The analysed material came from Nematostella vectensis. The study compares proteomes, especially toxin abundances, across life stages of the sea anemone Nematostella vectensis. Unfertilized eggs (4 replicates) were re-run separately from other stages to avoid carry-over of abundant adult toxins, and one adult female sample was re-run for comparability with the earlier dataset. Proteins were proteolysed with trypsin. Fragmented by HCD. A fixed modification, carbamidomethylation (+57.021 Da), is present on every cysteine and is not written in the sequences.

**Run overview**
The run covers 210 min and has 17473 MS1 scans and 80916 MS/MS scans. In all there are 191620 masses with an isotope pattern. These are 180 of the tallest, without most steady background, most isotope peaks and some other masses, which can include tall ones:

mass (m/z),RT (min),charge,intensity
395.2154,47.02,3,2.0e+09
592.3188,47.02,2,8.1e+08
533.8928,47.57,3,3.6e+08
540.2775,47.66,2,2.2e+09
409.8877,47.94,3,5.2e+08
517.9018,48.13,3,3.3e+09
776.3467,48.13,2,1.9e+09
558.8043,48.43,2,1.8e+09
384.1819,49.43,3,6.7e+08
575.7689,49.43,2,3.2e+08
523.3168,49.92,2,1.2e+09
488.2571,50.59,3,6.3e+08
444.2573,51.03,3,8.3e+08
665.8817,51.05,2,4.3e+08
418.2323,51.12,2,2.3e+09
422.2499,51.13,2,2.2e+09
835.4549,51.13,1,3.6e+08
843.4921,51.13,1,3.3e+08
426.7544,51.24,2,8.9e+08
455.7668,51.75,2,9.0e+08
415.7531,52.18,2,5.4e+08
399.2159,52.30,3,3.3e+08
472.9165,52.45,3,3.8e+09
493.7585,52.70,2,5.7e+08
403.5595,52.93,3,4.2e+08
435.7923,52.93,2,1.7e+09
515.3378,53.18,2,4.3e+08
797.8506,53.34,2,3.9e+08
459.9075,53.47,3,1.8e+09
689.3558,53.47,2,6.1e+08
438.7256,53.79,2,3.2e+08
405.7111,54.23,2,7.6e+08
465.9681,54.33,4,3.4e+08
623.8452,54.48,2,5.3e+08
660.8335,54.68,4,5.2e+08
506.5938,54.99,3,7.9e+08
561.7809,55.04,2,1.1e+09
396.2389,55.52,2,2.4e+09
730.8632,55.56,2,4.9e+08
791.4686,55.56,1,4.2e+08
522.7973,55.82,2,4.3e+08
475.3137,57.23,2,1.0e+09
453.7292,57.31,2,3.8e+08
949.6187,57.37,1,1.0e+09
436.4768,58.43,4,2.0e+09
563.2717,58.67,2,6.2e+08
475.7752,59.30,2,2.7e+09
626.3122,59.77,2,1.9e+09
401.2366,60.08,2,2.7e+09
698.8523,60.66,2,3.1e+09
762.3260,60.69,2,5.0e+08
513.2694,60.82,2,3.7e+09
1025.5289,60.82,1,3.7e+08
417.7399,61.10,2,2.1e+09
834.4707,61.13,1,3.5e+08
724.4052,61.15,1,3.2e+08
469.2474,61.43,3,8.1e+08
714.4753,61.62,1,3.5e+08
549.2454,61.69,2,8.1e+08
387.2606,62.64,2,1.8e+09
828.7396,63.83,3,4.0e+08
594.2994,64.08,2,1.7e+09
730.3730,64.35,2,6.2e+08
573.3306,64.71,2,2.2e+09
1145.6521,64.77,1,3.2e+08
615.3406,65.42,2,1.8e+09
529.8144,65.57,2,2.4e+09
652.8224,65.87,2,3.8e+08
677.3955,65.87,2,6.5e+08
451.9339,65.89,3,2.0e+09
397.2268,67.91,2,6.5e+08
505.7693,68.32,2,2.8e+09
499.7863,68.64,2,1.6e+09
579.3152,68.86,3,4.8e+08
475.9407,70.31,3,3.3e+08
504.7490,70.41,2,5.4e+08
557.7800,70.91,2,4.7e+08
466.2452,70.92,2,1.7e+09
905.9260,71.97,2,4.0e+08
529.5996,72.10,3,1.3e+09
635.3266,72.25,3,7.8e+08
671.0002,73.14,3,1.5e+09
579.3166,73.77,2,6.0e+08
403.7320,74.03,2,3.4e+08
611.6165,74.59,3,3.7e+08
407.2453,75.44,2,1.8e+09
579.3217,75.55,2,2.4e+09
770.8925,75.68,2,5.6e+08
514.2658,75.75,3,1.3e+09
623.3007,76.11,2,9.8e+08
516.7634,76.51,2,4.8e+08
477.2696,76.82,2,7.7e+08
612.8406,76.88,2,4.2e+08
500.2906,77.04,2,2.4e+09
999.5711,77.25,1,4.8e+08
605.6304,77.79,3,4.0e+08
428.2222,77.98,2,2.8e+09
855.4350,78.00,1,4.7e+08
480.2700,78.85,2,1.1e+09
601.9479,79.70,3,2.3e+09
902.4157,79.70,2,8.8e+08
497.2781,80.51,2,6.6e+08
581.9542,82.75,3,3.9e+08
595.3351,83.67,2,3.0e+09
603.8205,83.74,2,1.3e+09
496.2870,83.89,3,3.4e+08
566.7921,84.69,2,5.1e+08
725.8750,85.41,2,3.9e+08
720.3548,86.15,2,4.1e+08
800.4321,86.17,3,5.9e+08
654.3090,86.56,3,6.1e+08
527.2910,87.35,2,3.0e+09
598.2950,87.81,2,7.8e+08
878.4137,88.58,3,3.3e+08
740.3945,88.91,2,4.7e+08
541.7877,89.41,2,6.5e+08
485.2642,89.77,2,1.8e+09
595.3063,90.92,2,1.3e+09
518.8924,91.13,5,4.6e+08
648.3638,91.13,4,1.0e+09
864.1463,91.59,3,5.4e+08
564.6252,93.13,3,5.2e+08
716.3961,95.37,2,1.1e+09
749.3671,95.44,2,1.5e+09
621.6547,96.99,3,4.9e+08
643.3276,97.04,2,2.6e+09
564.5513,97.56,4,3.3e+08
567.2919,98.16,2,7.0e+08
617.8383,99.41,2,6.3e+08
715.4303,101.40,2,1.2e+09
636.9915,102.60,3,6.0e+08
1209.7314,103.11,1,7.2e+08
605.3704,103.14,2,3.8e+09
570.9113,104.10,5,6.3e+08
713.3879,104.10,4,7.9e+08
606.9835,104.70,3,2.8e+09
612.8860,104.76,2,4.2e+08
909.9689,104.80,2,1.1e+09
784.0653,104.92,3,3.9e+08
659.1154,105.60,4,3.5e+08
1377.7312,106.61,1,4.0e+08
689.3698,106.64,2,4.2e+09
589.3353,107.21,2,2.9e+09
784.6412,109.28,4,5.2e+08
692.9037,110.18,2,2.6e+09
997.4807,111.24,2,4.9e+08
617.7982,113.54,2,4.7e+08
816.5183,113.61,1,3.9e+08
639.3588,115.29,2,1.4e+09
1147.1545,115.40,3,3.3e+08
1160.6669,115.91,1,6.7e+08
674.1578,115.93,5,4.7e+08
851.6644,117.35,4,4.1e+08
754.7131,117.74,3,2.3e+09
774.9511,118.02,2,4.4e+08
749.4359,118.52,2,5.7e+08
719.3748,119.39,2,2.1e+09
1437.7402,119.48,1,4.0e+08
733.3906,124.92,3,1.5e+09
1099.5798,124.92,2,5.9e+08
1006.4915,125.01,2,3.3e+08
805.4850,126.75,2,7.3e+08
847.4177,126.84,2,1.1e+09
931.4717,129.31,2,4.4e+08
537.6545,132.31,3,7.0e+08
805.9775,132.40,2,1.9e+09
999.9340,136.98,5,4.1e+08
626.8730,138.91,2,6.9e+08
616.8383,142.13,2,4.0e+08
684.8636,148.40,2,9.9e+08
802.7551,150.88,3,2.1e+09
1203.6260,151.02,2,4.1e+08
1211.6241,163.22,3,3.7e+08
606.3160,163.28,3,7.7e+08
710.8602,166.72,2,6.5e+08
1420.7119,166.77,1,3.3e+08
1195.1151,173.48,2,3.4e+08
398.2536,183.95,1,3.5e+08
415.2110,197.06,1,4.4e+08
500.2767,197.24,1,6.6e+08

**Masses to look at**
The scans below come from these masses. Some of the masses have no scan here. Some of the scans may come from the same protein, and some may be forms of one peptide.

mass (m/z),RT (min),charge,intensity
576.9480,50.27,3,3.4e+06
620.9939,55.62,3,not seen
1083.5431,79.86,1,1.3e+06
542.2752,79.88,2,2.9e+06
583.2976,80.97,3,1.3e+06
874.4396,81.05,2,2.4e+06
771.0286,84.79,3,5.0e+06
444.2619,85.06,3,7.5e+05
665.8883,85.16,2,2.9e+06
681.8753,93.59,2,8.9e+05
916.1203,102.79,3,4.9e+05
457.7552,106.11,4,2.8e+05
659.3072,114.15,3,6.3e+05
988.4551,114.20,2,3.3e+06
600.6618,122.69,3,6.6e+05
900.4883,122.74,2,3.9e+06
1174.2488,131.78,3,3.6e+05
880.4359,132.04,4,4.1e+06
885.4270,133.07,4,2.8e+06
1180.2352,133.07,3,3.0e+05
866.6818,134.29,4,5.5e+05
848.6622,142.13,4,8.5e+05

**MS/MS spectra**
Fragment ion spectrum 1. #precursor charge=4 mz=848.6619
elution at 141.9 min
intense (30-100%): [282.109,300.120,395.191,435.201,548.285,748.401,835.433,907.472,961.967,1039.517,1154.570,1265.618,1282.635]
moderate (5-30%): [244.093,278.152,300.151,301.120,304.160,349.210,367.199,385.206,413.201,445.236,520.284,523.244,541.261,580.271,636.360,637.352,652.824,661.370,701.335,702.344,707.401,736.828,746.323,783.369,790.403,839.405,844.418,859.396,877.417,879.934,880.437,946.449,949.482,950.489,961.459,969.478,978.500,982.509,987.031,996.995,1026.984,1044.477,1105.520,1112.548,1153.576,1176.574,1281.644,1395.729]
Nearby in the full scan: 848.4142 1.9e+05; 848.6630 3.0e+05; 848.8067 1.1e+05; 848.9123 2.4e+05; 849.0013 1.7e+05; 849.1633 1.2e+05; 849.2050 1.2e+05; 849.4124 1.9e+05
Putative IDs: {"LADQCTGLQGFLIFHSFGGGTGSGFSSLLMER selected as M+1": "probable, 90%"}
From: a variant or close relative of Tubulin alpha chain (NEMVEDRAFT_v1g242597, A7S3G2)
Fragment matches: 300.151 b3, 304.160 y2, 435.201 y3, 548.285 y4, 661.370 y5, 746.323 b7, 748.401 y6, 835.433 y7, 859.396 b8, 982.509 y8, 996.995 b18^2, 1039.517 y9, 1044.477 b10, 1176.574 b23^2

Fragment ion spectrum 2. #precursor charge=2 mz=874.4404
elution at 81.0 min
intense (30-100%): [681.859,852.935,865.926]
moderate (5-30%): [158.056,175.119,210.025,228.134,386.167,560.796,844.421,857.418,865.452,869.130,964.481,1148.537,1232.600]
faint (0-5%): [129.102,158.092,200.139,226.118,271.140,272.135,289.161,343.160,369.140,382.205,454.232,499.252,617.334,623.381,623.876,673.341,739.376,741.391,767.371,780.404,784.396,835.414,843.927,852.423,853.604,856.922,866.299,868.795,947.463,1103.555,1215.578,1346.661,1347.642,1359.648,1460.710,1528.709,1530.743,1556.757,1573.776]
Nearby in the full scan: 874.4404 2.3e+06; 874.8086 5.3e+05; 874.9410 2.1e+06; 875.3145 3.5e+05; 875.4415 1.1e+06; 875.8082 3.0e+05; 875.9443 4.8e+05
Putative IDs: {"[+43.0058]-NLDIERPSYTNLNR": "probable, 85%"}
From: Tubulin alpha chain (NEMVEDRAFT_v1g242597, A7S3G2)
Fragment matches: 158.056 b1, 158.092 y1-17, 175.119 y1, 200.139 int. NL-28, 228.134 int. NL, 271.140 b2, 272.135 y2-17, 289.161 y2, 369.140 b3-17, 386.167 b3, 499.252 b4, 560.796 y9^2, 617.334 y5, 673.341 y11-17^2, 681.859 y11^2, 739.376 y12^2, 767.371 b6-17, 780.404 y6, 784.396 b6, 865.926 p-17^2, 947.463 y8-17, 964.481 y8, 1103.555 y9-17, 1232.600 b10, 1460.710 y12-17, 1573.776 b13

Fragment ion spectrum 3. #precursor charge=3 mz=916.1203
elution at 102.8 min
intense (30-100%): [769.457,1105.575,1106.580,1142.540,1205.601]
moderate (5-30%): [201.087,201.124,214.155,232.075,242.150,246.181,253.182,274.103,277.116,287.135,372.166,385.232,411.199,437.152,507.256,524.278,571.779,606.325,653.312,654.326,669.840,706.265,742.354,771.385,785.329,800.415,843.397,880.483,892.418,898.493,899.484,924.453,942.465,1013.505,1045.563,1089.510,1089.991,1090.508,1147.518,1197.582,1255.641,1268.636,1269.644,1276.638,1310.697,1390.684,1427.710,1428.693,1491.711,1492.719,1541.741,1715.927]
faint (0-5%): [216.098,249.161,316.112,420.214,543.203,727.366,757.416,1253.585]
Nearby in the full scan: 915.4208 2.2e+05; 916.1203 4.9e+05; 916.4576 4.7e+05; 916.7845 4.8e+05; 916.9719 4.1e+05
Putative IDs: {"AYHEQLTVAEITNACFEPANQLVK": "confident, 99%"}
From: Tubulin alpha chain (NEMVEDRAFT_v1g242597, A7S3G2)
Fragment matches: 201.087 int. AE, 201.124 int. TV, 214.155 int. QL-28, 216.098 int. TN, 232.075 int. AC, 242.150 int. QL, 246.181 y2, 277.116 int. FE, 287.135 int. TNA, 372.166 b3, 385.232 y7^2, 411.199 int. PANQ, 437.152 int. CFE, 507.256 b9^2, 571.779 b10^2, 669.840 b12-18^2, 742.354 b6, 769.457 y7, 771.385 b14^2, 843.397 b7, 880.483 y8-18, 898.493 y8, 924.453 b8-18, 942.465 b8, 1013.505 b9, 1045.563 y9, 1142.540 b10, 1205.601 y10, 1255.641 b11, 1276.638 y11, 1390.684 y12, 1491.711 y13, 1492.719 y13 13C, 1541.741 b14

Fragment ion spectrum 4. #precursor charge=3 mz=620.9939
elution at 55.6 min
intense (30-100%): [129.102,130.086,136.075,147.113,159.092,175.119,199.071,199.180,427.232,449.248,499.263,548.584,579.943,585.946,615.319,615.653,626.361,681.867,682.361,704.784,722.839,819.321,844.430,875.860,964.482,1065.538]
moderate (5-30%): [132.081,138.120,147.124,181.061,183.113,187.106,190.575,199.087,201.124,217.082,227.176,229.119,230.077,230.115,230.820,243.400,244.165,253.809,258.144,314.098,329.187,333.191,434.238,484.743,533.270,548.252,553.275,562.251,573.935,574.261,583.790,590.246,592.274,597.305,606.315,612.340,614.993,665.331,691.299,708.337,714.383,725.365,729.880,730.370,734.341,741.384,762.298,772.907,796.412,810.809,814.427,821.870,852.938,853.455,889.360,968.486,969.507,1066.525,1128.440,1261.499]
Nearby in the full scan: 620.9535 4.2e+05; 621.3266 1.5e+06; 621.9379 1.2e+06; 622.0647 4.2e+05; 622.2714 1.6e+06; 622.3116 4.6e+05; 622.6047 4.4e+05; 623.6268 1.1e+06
Relative to scan 2, the neutral mass is about 113.09 Da heavier. The peaks in common include that scan's y1, y8 and y11^2. Shifted by that mass: scan 2's b3 to 499.263 (b4 here), b4 to 612.340 (b5 here).
Putative IDs: {"RNLDIERPSYTNLNR": "confident, 99%"}
From: Tubulin alpha chain (NEMVEDRAFT_v1g242597, A7S3G2)
Fragment matches: 136.075 Imm-Y, 175.119 y1, 449.248 b7^2, 499.263 b4, 612.340 b5, 614.993 p-18^3, 615.319 p-17^3, 615.653 p-17^3 13C, 681.867 y11^2, 730.370 b12^2, 741.384 b6, 844.430 y14-17^2, 852.938 y14^2, 964.482 y8

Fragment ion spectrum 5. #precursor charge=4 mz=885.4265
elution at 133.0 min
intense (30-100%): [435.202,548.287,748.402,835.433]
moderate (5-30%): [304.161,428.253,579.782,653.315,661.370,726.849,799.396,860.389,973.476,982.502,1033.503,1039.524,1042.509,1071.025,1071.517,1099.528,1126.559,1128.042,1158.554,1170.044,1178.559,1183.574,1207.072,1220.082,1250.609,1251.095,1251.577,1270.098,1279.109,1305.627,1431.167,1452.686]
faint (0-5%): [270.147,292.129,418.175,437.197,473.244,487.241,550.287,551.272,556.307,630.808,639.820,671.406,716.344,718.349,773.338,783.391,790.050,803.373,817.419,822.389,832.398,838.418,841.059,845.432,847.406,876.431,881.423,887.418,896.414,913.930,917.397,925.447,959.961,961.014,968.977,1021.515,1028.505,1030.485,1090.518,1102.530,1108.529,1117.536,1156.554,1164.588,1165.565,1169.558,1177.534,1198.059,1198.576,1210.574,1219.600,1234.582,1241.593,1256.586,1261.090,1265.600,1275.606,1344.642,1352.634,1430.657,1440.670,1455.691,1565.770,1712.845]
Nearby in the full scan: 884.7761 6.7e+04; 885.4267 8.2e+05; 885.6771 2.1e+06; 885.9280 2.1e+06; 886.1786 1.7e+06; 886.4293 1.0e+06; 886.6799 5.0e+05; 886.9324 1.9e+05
Putative IDs: {"KLADQCSGLQGFFIFHSFGGGTGSGFSSLLMER": "confident, 99%"}
From: Tubulin alpha chain (NEMVEDRAFT_v1g242597, A7S3G2)
Fragment matches: 270.147 b5-17^2, 292.129 int. SFG, 304.161 y2, 418.175 y3-17, 428.253 b4, 435.202 y3, 487.241 b9^2, 548.287 y4, 551.272 b10^2, 556.307 b5, 579.782 b11^2, 653.315 b12^2, 661.370 y5, 716.344 b6, 726.849 b13^2, 748.402 y6, 783.391 b14^2, 803.373 b7, 817.419 y7-18, 832.398 a8, 835.433 y7, 860.389 b8, 913.930 y18^2, 925.447 b16^2, 959.961 b17-18^2, 968.977 b17^2, 973.476 b9, 982.502 y8, 1021.515 y9-18, 1033.503 b18-18^2, 1039.524 y9, 1042.509 b18^2, 1071.025 b19^2, 1071.517 b19^2 13C, 1090.518 b20-18^2, 1099.528 b20^2, 1117.536 y21^2, 1126.559 y10, 1128.042 b21^2, 1158.554 b11, 1165.565 y11-18, 1169.558 b22-18^2, 1170.044 b22-17^2, 1178.559 b22^2, 1183.574 y11, 1198.059 b23-18^2, 1207.072 b23^2, 1210.574 y23-18^2, 1241.593 b24-18^2, 1270.098 b25-18^2, 1279.109 b25^2, 1305.627 b12, 1352.634 b26^2, 1430.657 b28-18^2, 1431.167 b28-17^2, 1452.686 b13, 1455.691 y15, 1565.770 b14, 1712.845 b15

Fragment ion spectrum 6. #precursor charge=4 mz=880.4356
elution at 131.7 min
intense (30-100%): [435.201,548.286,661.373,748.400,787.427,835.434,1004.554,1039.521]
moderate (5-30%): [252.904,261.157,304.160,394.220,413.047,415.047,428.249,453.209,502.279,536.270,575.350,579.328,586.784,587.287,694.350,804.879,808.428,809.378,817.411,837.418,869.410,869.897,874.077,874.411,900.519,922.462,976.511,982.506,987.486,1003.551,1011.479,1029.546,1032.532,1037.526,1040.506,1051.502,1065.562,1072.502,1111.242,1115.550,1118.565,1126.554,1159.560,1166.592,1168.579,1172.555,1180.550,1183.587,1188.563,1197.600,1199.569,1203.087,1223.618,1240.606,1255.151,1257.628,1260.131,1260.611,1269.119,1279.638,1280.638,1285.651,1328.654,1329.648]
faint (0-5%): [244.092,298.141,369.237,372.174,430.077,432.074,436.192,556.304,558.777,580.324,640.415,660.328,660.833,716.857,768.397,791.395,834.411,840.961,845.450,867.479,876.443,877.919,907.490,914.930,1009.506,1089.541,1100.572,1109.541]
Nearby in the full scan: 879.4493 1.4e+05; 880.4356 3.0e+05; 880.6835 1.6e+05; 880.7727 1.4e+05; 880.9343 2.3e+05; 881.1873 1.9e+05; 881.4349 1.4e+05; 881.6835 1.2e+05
Putative IDs: {"KLADQCTGLQGFLIFHSFGGGTGSGFSSLLMER": "confident, 99%"}
From: a variant or close relative of Tubulin alpha chain (NEMVEDRAFT_v1g242597, A7S3G2)
Fragment matches: 244.092 int. DQ, 304.160 y2, 428.249 b4, 435.201 y3, 548.286 y4, 556.304 b5, 586.784 b11^2, 587.287 b11^2 13C, 660.328 b12^2, 660.833 b12^2 13C, 661.373 y5, 716.857 b13^2, 748.400 y6, 817.411 y7-18, 835.434 y7, 874.411 b8, 982.506 y8, 987.486 b9, 1032.532 b18^2, 1039.521 y9, 1089.541 b20^2, 1109.541 y10-17, 1115.550 b10, 1126.554 y10, 1159.560 b22-18^2, 1168.579 b22^2, 1172.555 b11, 1183.587 y11, 1188.563 b23-17^2, 1240.606 b24^2, 1257.628 y24-18^2, 1260.131 b25-18^2, 1260.611 b25-17^2, 1269.119 b25^2

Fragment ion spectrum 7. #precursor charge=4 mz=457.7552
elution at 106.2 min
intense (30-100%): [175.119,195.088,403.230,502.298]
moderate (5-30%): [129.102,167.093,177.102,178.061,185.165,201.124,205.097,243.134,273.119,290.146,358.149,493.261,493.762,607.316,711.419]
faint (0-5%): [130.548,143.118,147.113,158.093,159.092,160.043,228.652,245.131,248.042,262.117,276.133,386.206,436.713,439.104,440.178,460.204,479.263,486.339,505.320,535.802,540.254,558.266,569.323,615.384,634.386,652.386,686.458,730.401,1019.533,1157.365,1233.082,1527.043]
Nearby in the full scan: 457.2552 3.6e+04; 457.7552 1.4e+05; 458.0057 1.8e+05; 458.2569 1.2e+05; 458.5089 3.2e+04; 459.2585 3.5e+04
Putative IDs: {"GHYTVGKEIIDLVLDR": "possible, 50%", "GHYTVGKELIDLVLDR": "possible, 50%"}
Leucine and isoleucine cannot be told apart here.
From: a variant or close relative of Tubulin alpha chain (NEMVEDRAFT_v1g242597, A7S3G2)
Fragment matches for the leading candidate: 158.093 y1-17, 167.093 a2, 175.119 y1, 195.088 b2, 201.124 int. TV, 243.134 int. EI, 273.119 y2-17, 290.146 y2, 358.149 b3, 386.206 y3-17, 403.230 y3, 436.713 b8^2, 493.261 b9^2, 493.762 b9^2 13C, 502.298 y4, 540.254 b5-18, 558.266 b5, 607.316 b11^2, 615.384 y5, 730.401 y6

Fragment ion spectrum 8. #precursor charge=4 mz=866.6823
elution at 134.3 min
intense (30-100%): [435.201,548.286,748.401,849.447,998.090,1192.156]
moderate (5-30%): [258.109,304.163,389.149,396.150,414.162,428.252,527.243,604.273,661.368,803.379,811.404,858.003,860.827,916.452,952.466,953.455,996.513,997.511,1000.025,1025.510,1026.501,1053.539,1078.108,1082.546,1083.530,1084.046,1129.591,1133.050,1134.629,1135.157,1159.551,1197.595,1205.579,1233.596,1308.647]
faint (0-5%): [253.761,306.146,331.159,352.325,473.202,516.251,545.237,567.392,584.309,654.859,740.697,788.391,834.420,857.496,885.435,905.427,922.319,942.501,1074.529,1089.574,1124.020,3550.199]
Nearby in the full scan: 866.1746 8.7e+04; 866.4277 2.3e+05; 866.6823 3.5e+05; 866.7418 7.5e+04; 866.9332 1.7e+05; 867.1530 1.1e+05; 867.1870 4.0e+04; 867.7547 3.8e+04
Putative IDs: {"KLADGCTGLQGFLIFHSFGGGTGSGFTSLLMER selected as M+2": "probable, 90%"}
From: a variant or close relative of Tubulin alpha chain (NEMVEDRAFT_v1g242597, A7S3G2)
Fragment matches: 304.163 y2, 306.146 int. GFT, 428.252 b4, 435.201 y3, 548.286 y4, 661.368 y5, 748.401 y6, 803.379 b8, 849.447 y7, 905.427 b27^3, 916.452 b9, 996.513 y8, 997.511 y8 13C, 1025.510 b19^2, 1026.501 b10-18, 1053.539 y9, 1082.546 b21^2, 1083.530 b11-18, 1133.050 b22^2, 1197.595 y11, 1233.596 b25^2

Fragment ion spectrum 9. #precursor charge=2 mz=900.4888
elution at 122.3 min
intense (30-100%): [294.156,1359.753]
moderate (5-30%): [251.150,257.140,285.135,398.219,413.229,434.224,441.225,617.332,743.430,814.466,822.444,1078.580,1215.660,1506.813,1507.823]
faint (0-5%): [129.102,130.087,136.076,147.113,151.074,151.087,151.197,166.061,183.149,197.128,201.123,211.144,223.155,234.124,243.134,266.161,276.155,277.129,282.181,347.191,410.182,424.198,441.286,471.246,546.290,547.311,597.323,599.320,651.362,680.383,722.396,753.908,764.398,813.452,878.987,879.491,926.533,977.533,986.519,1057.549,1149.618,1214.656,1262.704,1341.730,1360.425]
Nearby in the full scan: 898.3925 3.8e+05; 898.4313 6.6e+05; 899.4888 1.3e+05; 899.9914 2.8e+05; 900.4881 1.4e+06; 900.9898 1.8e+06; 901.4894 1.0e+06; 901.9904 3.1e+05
Putative IDs: {"[+43.0058]-IHFPLATYAPVISAEK": "probable, 85%"}
From: Tubulin alpha chain (NEMVEDRAFT_v1g242597, A7S3G2)
Fragment matches: 129.102 a1, 130.087 y1-17, 136.076 Imm-Y, 147.113 y1, 183.149 int. PL-28, 197.128 int. PV, 201.123 int. IS, 211.144 int. PL, 257.140 int. HF-28, 266.161 a2, 276.155 y2, 282.181 int. PLA, 285.135 int. HF, 294.156 b2, 347.191 y3, 413.229 a3, 434.224 y4, 441.225 b3, 546.290 int. PLATY, 547.311 y5, 597.323 int. PVISAE, 617.332 int. PLATYA, 651.362 b5, 680.383 y13^2, 722.396 b6, 743.430 y7, 753.908 y14^2, 813.452 y15-18^2, 814.466 y8, 822.444 y15^2, 977.533 y9, 986.519 b8, 1057.549 b9, 1078.580 y10, 1149.618 y11, 1262.704 y12, 1341.730 y13-18, 1359.753 y13, 1506.813 y14, 1507.823 y14 13C

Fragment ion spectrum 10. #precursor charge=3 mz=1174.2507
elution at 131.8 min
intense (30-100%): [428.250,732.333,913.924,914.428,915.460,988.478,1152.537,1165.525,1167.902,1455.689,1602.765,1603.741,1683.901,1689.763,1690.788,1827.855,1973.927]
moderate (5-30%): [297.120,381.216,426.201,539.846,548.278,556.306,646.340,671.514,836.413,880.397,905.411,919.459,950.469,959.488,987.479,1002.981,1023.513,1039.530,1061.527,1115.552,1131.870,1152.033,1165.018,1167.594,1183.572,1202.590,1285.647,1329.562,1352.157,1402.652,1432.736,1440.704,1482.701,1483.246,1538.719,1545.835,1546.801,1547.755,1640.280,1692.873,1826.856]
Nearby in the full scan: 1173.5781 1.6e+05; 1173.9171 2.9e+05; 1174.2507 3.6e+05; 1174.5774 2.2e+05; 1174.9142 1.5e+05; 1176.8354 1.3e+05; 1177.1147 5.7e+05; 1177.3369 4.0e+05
Putative IDs: {"KLADQCTGLQGFLIFHSFGGGTGSGFSSLLMER selected as M+2": "likely, 80%", "KLADQCTGLQGFLIFHSFGGGTGSGFASLLM[+15.9949]ER selected as M+2": "unlikely, 5%"}
Different peptides fit this precursor.
From: a variant or close relative of Tubulin alpha chain (NEMVEDRAFT_v1g242597, A7S3G2), if the peptide is right
Fragment matches for the leading candidate: 428.250 b4, 548.278 y4, 556.306 b5, 905.411 y18-17^2, 913.924 y18^2, 914.428 y18^2 13C, 915.460 b16^2, 950.469 b17-17^2, 987.479 b9, 988.478 b9 13C, 1023.513 b18-18^2, 1039.530 y9, 1115.552 b10, 1167.594 p-18^3, 1167.902 p-17^3, 1183.572 y11, 1202.590 y23^2, 1432.736 b13, 1455.689 y15, 1545.835 b14, 1602.765 y16, 1603.741 y30^2, 1689.763 y17, 1692.873 b15, 1826.856 y18, 1827.855 y18 13C, 1973.927 y19

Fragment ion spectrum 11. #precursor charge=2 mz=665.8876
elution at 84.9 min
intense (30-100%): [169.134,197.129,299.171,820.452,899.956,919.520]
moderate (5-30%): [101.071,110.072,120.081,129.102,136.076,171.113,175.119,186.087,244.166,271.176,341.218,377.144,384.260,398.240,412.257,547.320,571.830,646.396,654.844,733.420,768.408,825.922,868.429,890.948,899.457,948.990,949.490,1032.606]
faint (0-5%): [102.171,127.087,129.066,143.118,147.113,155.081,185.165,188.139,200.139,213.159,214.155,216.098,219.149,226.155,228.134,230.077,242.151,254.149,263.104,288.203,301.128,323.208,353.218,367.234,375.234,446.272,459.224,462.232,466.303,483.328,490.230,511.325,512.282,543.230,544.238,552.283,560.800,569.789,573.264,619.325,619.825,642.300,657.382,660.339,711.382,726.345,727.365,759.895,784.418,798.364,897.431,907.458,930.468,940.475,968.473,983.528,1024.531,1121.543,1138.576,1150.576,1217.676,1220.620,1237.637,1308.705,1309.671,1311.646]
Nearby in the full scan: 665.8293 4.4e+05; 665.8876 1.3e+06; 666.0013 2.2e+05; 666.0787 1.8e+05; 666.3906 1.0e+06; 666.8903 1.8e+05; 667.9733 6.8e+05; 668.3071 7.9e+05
Putative IDs: {"IGQIVSSVTASLR": "confident, 99%"}
From: Tubulin alpha chain (NEMVEDRAFT_v1g242597, A7S3G2)
Fragment matches: 101.071 Imm-Q, 143.118 a2, 171.113 b2, 175.119 y1, 271.176 a3, 288.203 y2, 299.171 b3, 341.218 int. QIV, 375.234 y3, 384.260 a4, 398.240 int. GQIV, 412.257 b4, 446.272 y4, 483.328 a5, 511.325 b5, 547.320 y5, 571.830 y11-18^2, 733.420 y7, 820.452 y8, 919.520 y9, 1032.606 y10, 1217.676 y12

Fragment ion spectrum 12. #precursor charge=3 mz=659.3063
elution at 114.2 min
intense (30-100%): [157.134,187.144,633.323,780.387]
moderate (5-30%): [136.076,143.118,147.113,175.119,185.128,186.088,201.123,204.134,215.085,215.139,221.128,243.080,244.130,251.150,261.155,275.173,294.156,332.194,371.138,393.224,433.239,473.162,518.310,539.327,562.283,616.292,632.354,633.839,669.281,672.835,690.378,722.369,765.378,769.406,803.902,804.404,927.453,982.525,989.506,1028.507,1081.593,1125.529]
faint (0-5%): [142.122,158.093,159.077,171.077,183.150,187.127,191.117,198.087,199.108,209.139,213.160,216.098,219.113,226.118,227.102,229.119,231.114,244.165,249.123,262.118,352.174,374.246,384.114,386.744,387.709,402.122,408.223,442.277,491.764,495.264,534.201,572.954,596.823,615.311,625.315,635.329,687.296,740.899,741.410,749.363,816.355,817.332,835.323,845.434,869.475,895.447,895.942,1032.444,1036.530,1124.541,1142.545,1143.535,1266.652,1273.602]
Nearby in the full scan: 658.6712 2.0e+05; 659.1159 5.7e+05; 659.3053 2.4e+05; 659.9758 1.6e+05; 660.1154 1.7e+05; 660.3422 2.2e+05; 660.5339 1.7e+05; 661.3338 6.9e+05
Putative IDs: {"TIGGGDDAFNTFFAETGAGK": "confident, 99%"}
From: a variant or close relative of Tubulin alpha chain (NEMVEDRAFT_v1g242597, A7S3G2)
Fragment matches: 147.113 y1, 186.088 int. GAG, 187.144 a2, 204.134 y2, 215.139 b2, 244.165 a3, 275.173 y3, 332.194 y4, 433.239 y5, 562.283 y6, 615.311 y7-18, 616.292 y7-17, 633.323 y7, 669.281 b8-18, 687.296 b8, 780.387 y8, 816.355 b9-18, 927.453 y9, 1028.507 y10, 1124.541 y11-18, 1125.529 y11-17, 1142.545 y11

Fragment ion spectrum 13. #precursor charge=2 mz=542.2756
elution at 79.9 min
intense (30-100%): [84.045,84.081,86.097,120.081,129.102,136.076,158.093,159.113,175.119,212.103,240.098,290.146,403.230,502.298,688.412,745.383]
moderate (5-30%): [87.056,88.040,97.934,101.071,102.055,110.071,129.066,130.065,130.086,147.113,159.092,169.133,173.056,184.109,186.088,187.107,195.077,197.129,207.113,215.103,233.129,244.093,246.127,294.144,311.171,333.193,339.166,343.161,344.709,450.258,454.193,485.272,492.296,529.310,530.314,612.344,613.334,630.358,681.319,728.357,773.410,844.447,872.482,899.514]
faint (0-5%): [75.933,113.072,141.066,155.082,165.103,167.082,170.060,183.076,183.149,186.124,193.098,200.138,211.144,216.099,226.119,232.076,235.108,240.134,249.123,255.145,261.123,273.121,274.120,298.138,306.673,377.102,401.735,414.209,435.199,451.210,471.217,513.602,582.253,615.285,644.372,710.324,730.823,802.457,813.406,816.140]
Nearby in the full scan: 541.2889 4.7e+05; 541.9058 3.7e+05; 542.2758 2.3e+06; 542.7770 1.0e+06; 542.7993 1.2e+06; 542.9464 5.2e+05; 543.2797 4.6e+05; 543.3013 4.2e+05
Putative IDs: {"[-17.0265]-QQVDQVLDR": "confident, 99%"}
From: Tubulin alpha chain (NEMVEDRAFT_v1g242597, A7S3G2)
Fragment matches: 84.045 a1, 86.097 Imm-L/I, 88.040 Imm-D, 101.071 Imm-Q, 158.093 y1-17, 175.119 y1, 187.107 int. VD-28, 212.103 a2, 215.103 int. VD, 216.099 int. DQ-28, 240.098 b2, 244.093 int. DQ, 273.121 y2-17, 290.146 y2, 306.673 y5-18^2, 311.171 a3, 339.166 b3, 343.161 int. QVD, 403.230 y3, 454.193 b4, 471.217 int. QVDQ, 485.272 y4-17, 502.298 y4, 582.253 b5, 612.344 y5-18, 613.334 y5-17, 630.358 y5, 681.319 b6, 728.357 y6-17, 745.383 y6, 844.447 y7

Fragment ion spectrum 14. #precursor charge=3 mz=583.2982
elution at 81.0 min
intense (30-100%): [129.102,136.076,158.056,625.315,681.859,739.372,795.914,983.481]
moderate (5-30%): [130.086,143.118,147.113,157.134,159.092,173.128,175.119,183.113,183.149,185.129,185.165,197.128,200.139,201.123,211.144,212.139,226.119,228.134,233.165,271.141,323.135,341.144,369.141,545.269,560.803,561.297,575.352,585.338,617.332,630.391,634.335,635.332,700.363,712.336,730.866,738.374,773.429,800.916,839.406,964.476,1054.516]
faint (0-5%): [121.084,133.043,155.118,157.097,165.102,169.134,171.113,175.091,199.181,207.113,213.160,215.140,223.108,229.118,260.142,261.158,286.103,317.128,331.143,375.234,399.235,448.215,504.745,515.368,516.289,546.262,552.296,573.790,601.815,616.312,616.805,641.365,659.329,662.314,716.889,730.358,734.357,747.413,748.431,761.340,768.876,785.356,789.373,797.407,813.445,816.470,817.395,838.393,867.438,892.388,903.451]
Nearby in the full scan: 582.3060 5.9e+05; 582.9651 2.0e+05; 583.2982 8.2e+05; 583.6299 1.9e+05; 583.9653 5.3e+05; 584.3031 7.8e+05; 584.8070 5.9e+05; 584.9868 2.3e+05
Same neutral mass as scan 2, at another charge and at about the same time. The peaks in common include that scan's b1, b2, y1, y5, y8, y9^2, y11^2 and y12^2.
Putative IDs: {"[+43.0058]-NLDIERPSYTNLNR": "likely, 80%"}
From: Tubulin alpha chain (NEMVEDRAFT_v1g242597, A7S3G2), if the peptide is right
Fragment matches: 136.076 Imm-Y, 158.056 b1, 175.119 y1, 200.139 int. NL-28, 201.123 int. LD-28, 228.134 int. NL, 229.118 int. LD, 271.141 b2, 369.141 b3-17, 399.235 int. IER, 516.289 y4, 560.803 y9^2, 616.312 y10-18^2, 616.805 b10^2, 617.332 y5, 625.315 y10^2, 681.859 y11^2, 730.358 b12^2, 730.866 y12-17^2, 739.372 y12^2, 795.914 y13^2, 867.438 y7, 964.476 y8

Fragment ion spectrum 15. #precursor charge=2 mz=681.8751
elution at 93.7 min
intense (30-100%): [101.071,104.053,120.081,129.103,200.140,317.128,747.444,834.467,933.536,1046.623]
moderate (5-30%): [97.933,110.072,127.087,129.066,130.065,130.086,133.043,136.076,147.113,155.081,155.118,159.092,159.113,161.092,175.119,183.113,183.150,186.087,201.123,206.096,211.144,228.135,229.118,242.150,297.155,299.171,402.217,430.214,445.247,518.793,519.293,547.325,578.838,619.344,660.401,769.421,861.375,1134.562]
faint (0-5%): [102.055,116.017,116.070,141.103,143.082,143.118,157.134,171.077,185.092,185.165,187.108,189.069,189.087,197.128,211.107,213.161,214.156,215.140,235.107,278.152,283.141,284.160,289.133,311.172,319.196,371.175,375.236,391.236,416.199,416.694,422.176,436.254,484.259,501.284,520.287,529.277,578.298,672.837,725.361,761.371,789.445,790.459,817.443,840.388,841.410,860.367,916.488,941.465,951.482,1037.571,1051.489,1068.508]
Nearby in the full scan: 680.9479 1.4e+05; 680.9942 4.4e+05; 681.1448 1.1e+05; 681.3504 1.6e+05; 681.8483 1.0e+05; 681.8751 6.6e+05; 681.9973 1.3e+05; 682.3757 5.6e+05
Putative IDs: {"MGQIVSSITASLR": "confident, 99%"}
From: a variant or close relative of Tubulin alpha chain (NEMVEDRAFT_v1g242597, A7S3G2)
Fragment matches: 101.071 Imm-Q, 104.053 Imm-M, 175.119 y1, 189.069 b2, 289.133 a3, 299.171 int. GQI, 317.128 b3, 375.236 y3, 402.217 a4, 430.214 b4, 501.284 a5, 529.277 b5, 547.325 y5, 578.838 y11-18^2, 660.401 y6, 747.444 y7, 817.443 y8-17, 834.467 y8, 933.536 y9, 1046.623 y10

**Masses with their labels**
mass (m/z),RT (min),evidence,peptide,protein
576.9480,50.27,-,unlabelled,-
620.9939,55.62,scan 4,RNLDIERPSYTNLNR,Tubulin alpha chain (A7S3G2)
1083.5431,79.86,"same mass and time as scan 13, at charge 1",[-17.0265]-QQVDQVLDR,Tubulin alpha chain (A7S3G2)
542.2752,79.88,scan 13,[-17.0265]-QQVDQVLDR,Tubulin alpha chain (A7S3G2)
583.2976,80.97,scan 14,[+43.0058]-NLDIERPSYTNLNR (uncertain),"Tubulin alpha chain (A7S3G2), if the peptide is right"
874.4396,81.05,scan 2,[+43.0058]-NLDIERPSYTNLNR,Tubulin alpha chain (A7S3G2)
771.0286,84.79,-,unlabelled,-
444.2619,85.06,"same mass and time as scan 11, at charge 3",IGQIVSSVTASLR,Tubulin alpha chain (A7S3G2)
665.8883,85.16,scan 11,IGQIVSSVTASLR,Tubulin alpha chain (A7S3G2)
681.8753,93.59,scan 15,MGQIVSSITASLR,a variant or close relative of Tubulin alpha chain (A7S3G2)
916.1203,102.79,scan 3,AYHEQLTVAEITNACFEPANQLVK,Tubulin alpha chain (A7S3G2)
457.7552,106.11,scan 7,GHYTVGKEIIDLVLDR (I or L uncertain),a variant or close relative of Tubulin alpha chain (A7S3G2)
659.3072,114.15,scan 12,TIGGGDDAFNTFFAETGAGK,a variant or close relative of Tubulin alpha chain (A7S3G2)
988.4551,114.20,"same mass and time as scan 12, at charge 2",TIGGGDDAFNTFFAETGAGK,a variant or close relative of Tubulin alpha chain (A7S3G2)
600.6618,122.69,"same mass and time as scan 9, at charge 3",[+43.0058]-IHFPLATYAPVISAEK,Tubulin alpha chain (A7S3G2)
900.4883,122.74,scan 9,[+43.0058]-IHFPLATYAPVISAEK,Tubulin alpha chain (A7S3G2)
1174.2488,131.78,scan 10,KLADQCTGLQGFLIFHSFGGGTGSGFSSLLMER selected as M+2 (uncertain),"a variant or close relative of Tubulin alpha chain (A7S3G2), if the peptide is right"
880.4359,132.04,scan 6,KLADQCTGLQGFLIFHSFGGGTGSGFSSLLMER,a variant or close relative of Tubulin alpha chain (A7S3G2)
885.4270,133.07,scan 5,KLADQCSGLQGFFIFHSFGGGTGSGFSSLLMER,Tubulin alpha chain (A7S3G2)
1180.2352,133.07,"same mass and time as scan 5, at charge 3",KLADQCSGLQGFFIFHSFGGGTGSGFSSLLMER,Tubulin alpha chain (A7S3G2)
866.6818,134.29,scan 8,KLADGCTGLQGFLIFHSFGGGTGSGFTSLLMER selected as M+2,a variant or close relative of Tubulin alpha chain (A7S3G2)
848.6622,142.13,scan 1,LADQCTGLQGFLIFHSFGGGTGSGFSSLLMER selected as M+1,a variant or close relative of Tubulin alpha chain (A7S3G2)

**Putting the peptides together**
- Scans 1, 2, 3, 4, 5, 6, 7, 8, 9, 11, 12, 13 and 15: 13 peptides of Tubulin alpha chain (NEMVEDRAFT_v1g242597, A7S3G2) or of its close relatives. Scans 10 and 14 may belong here too.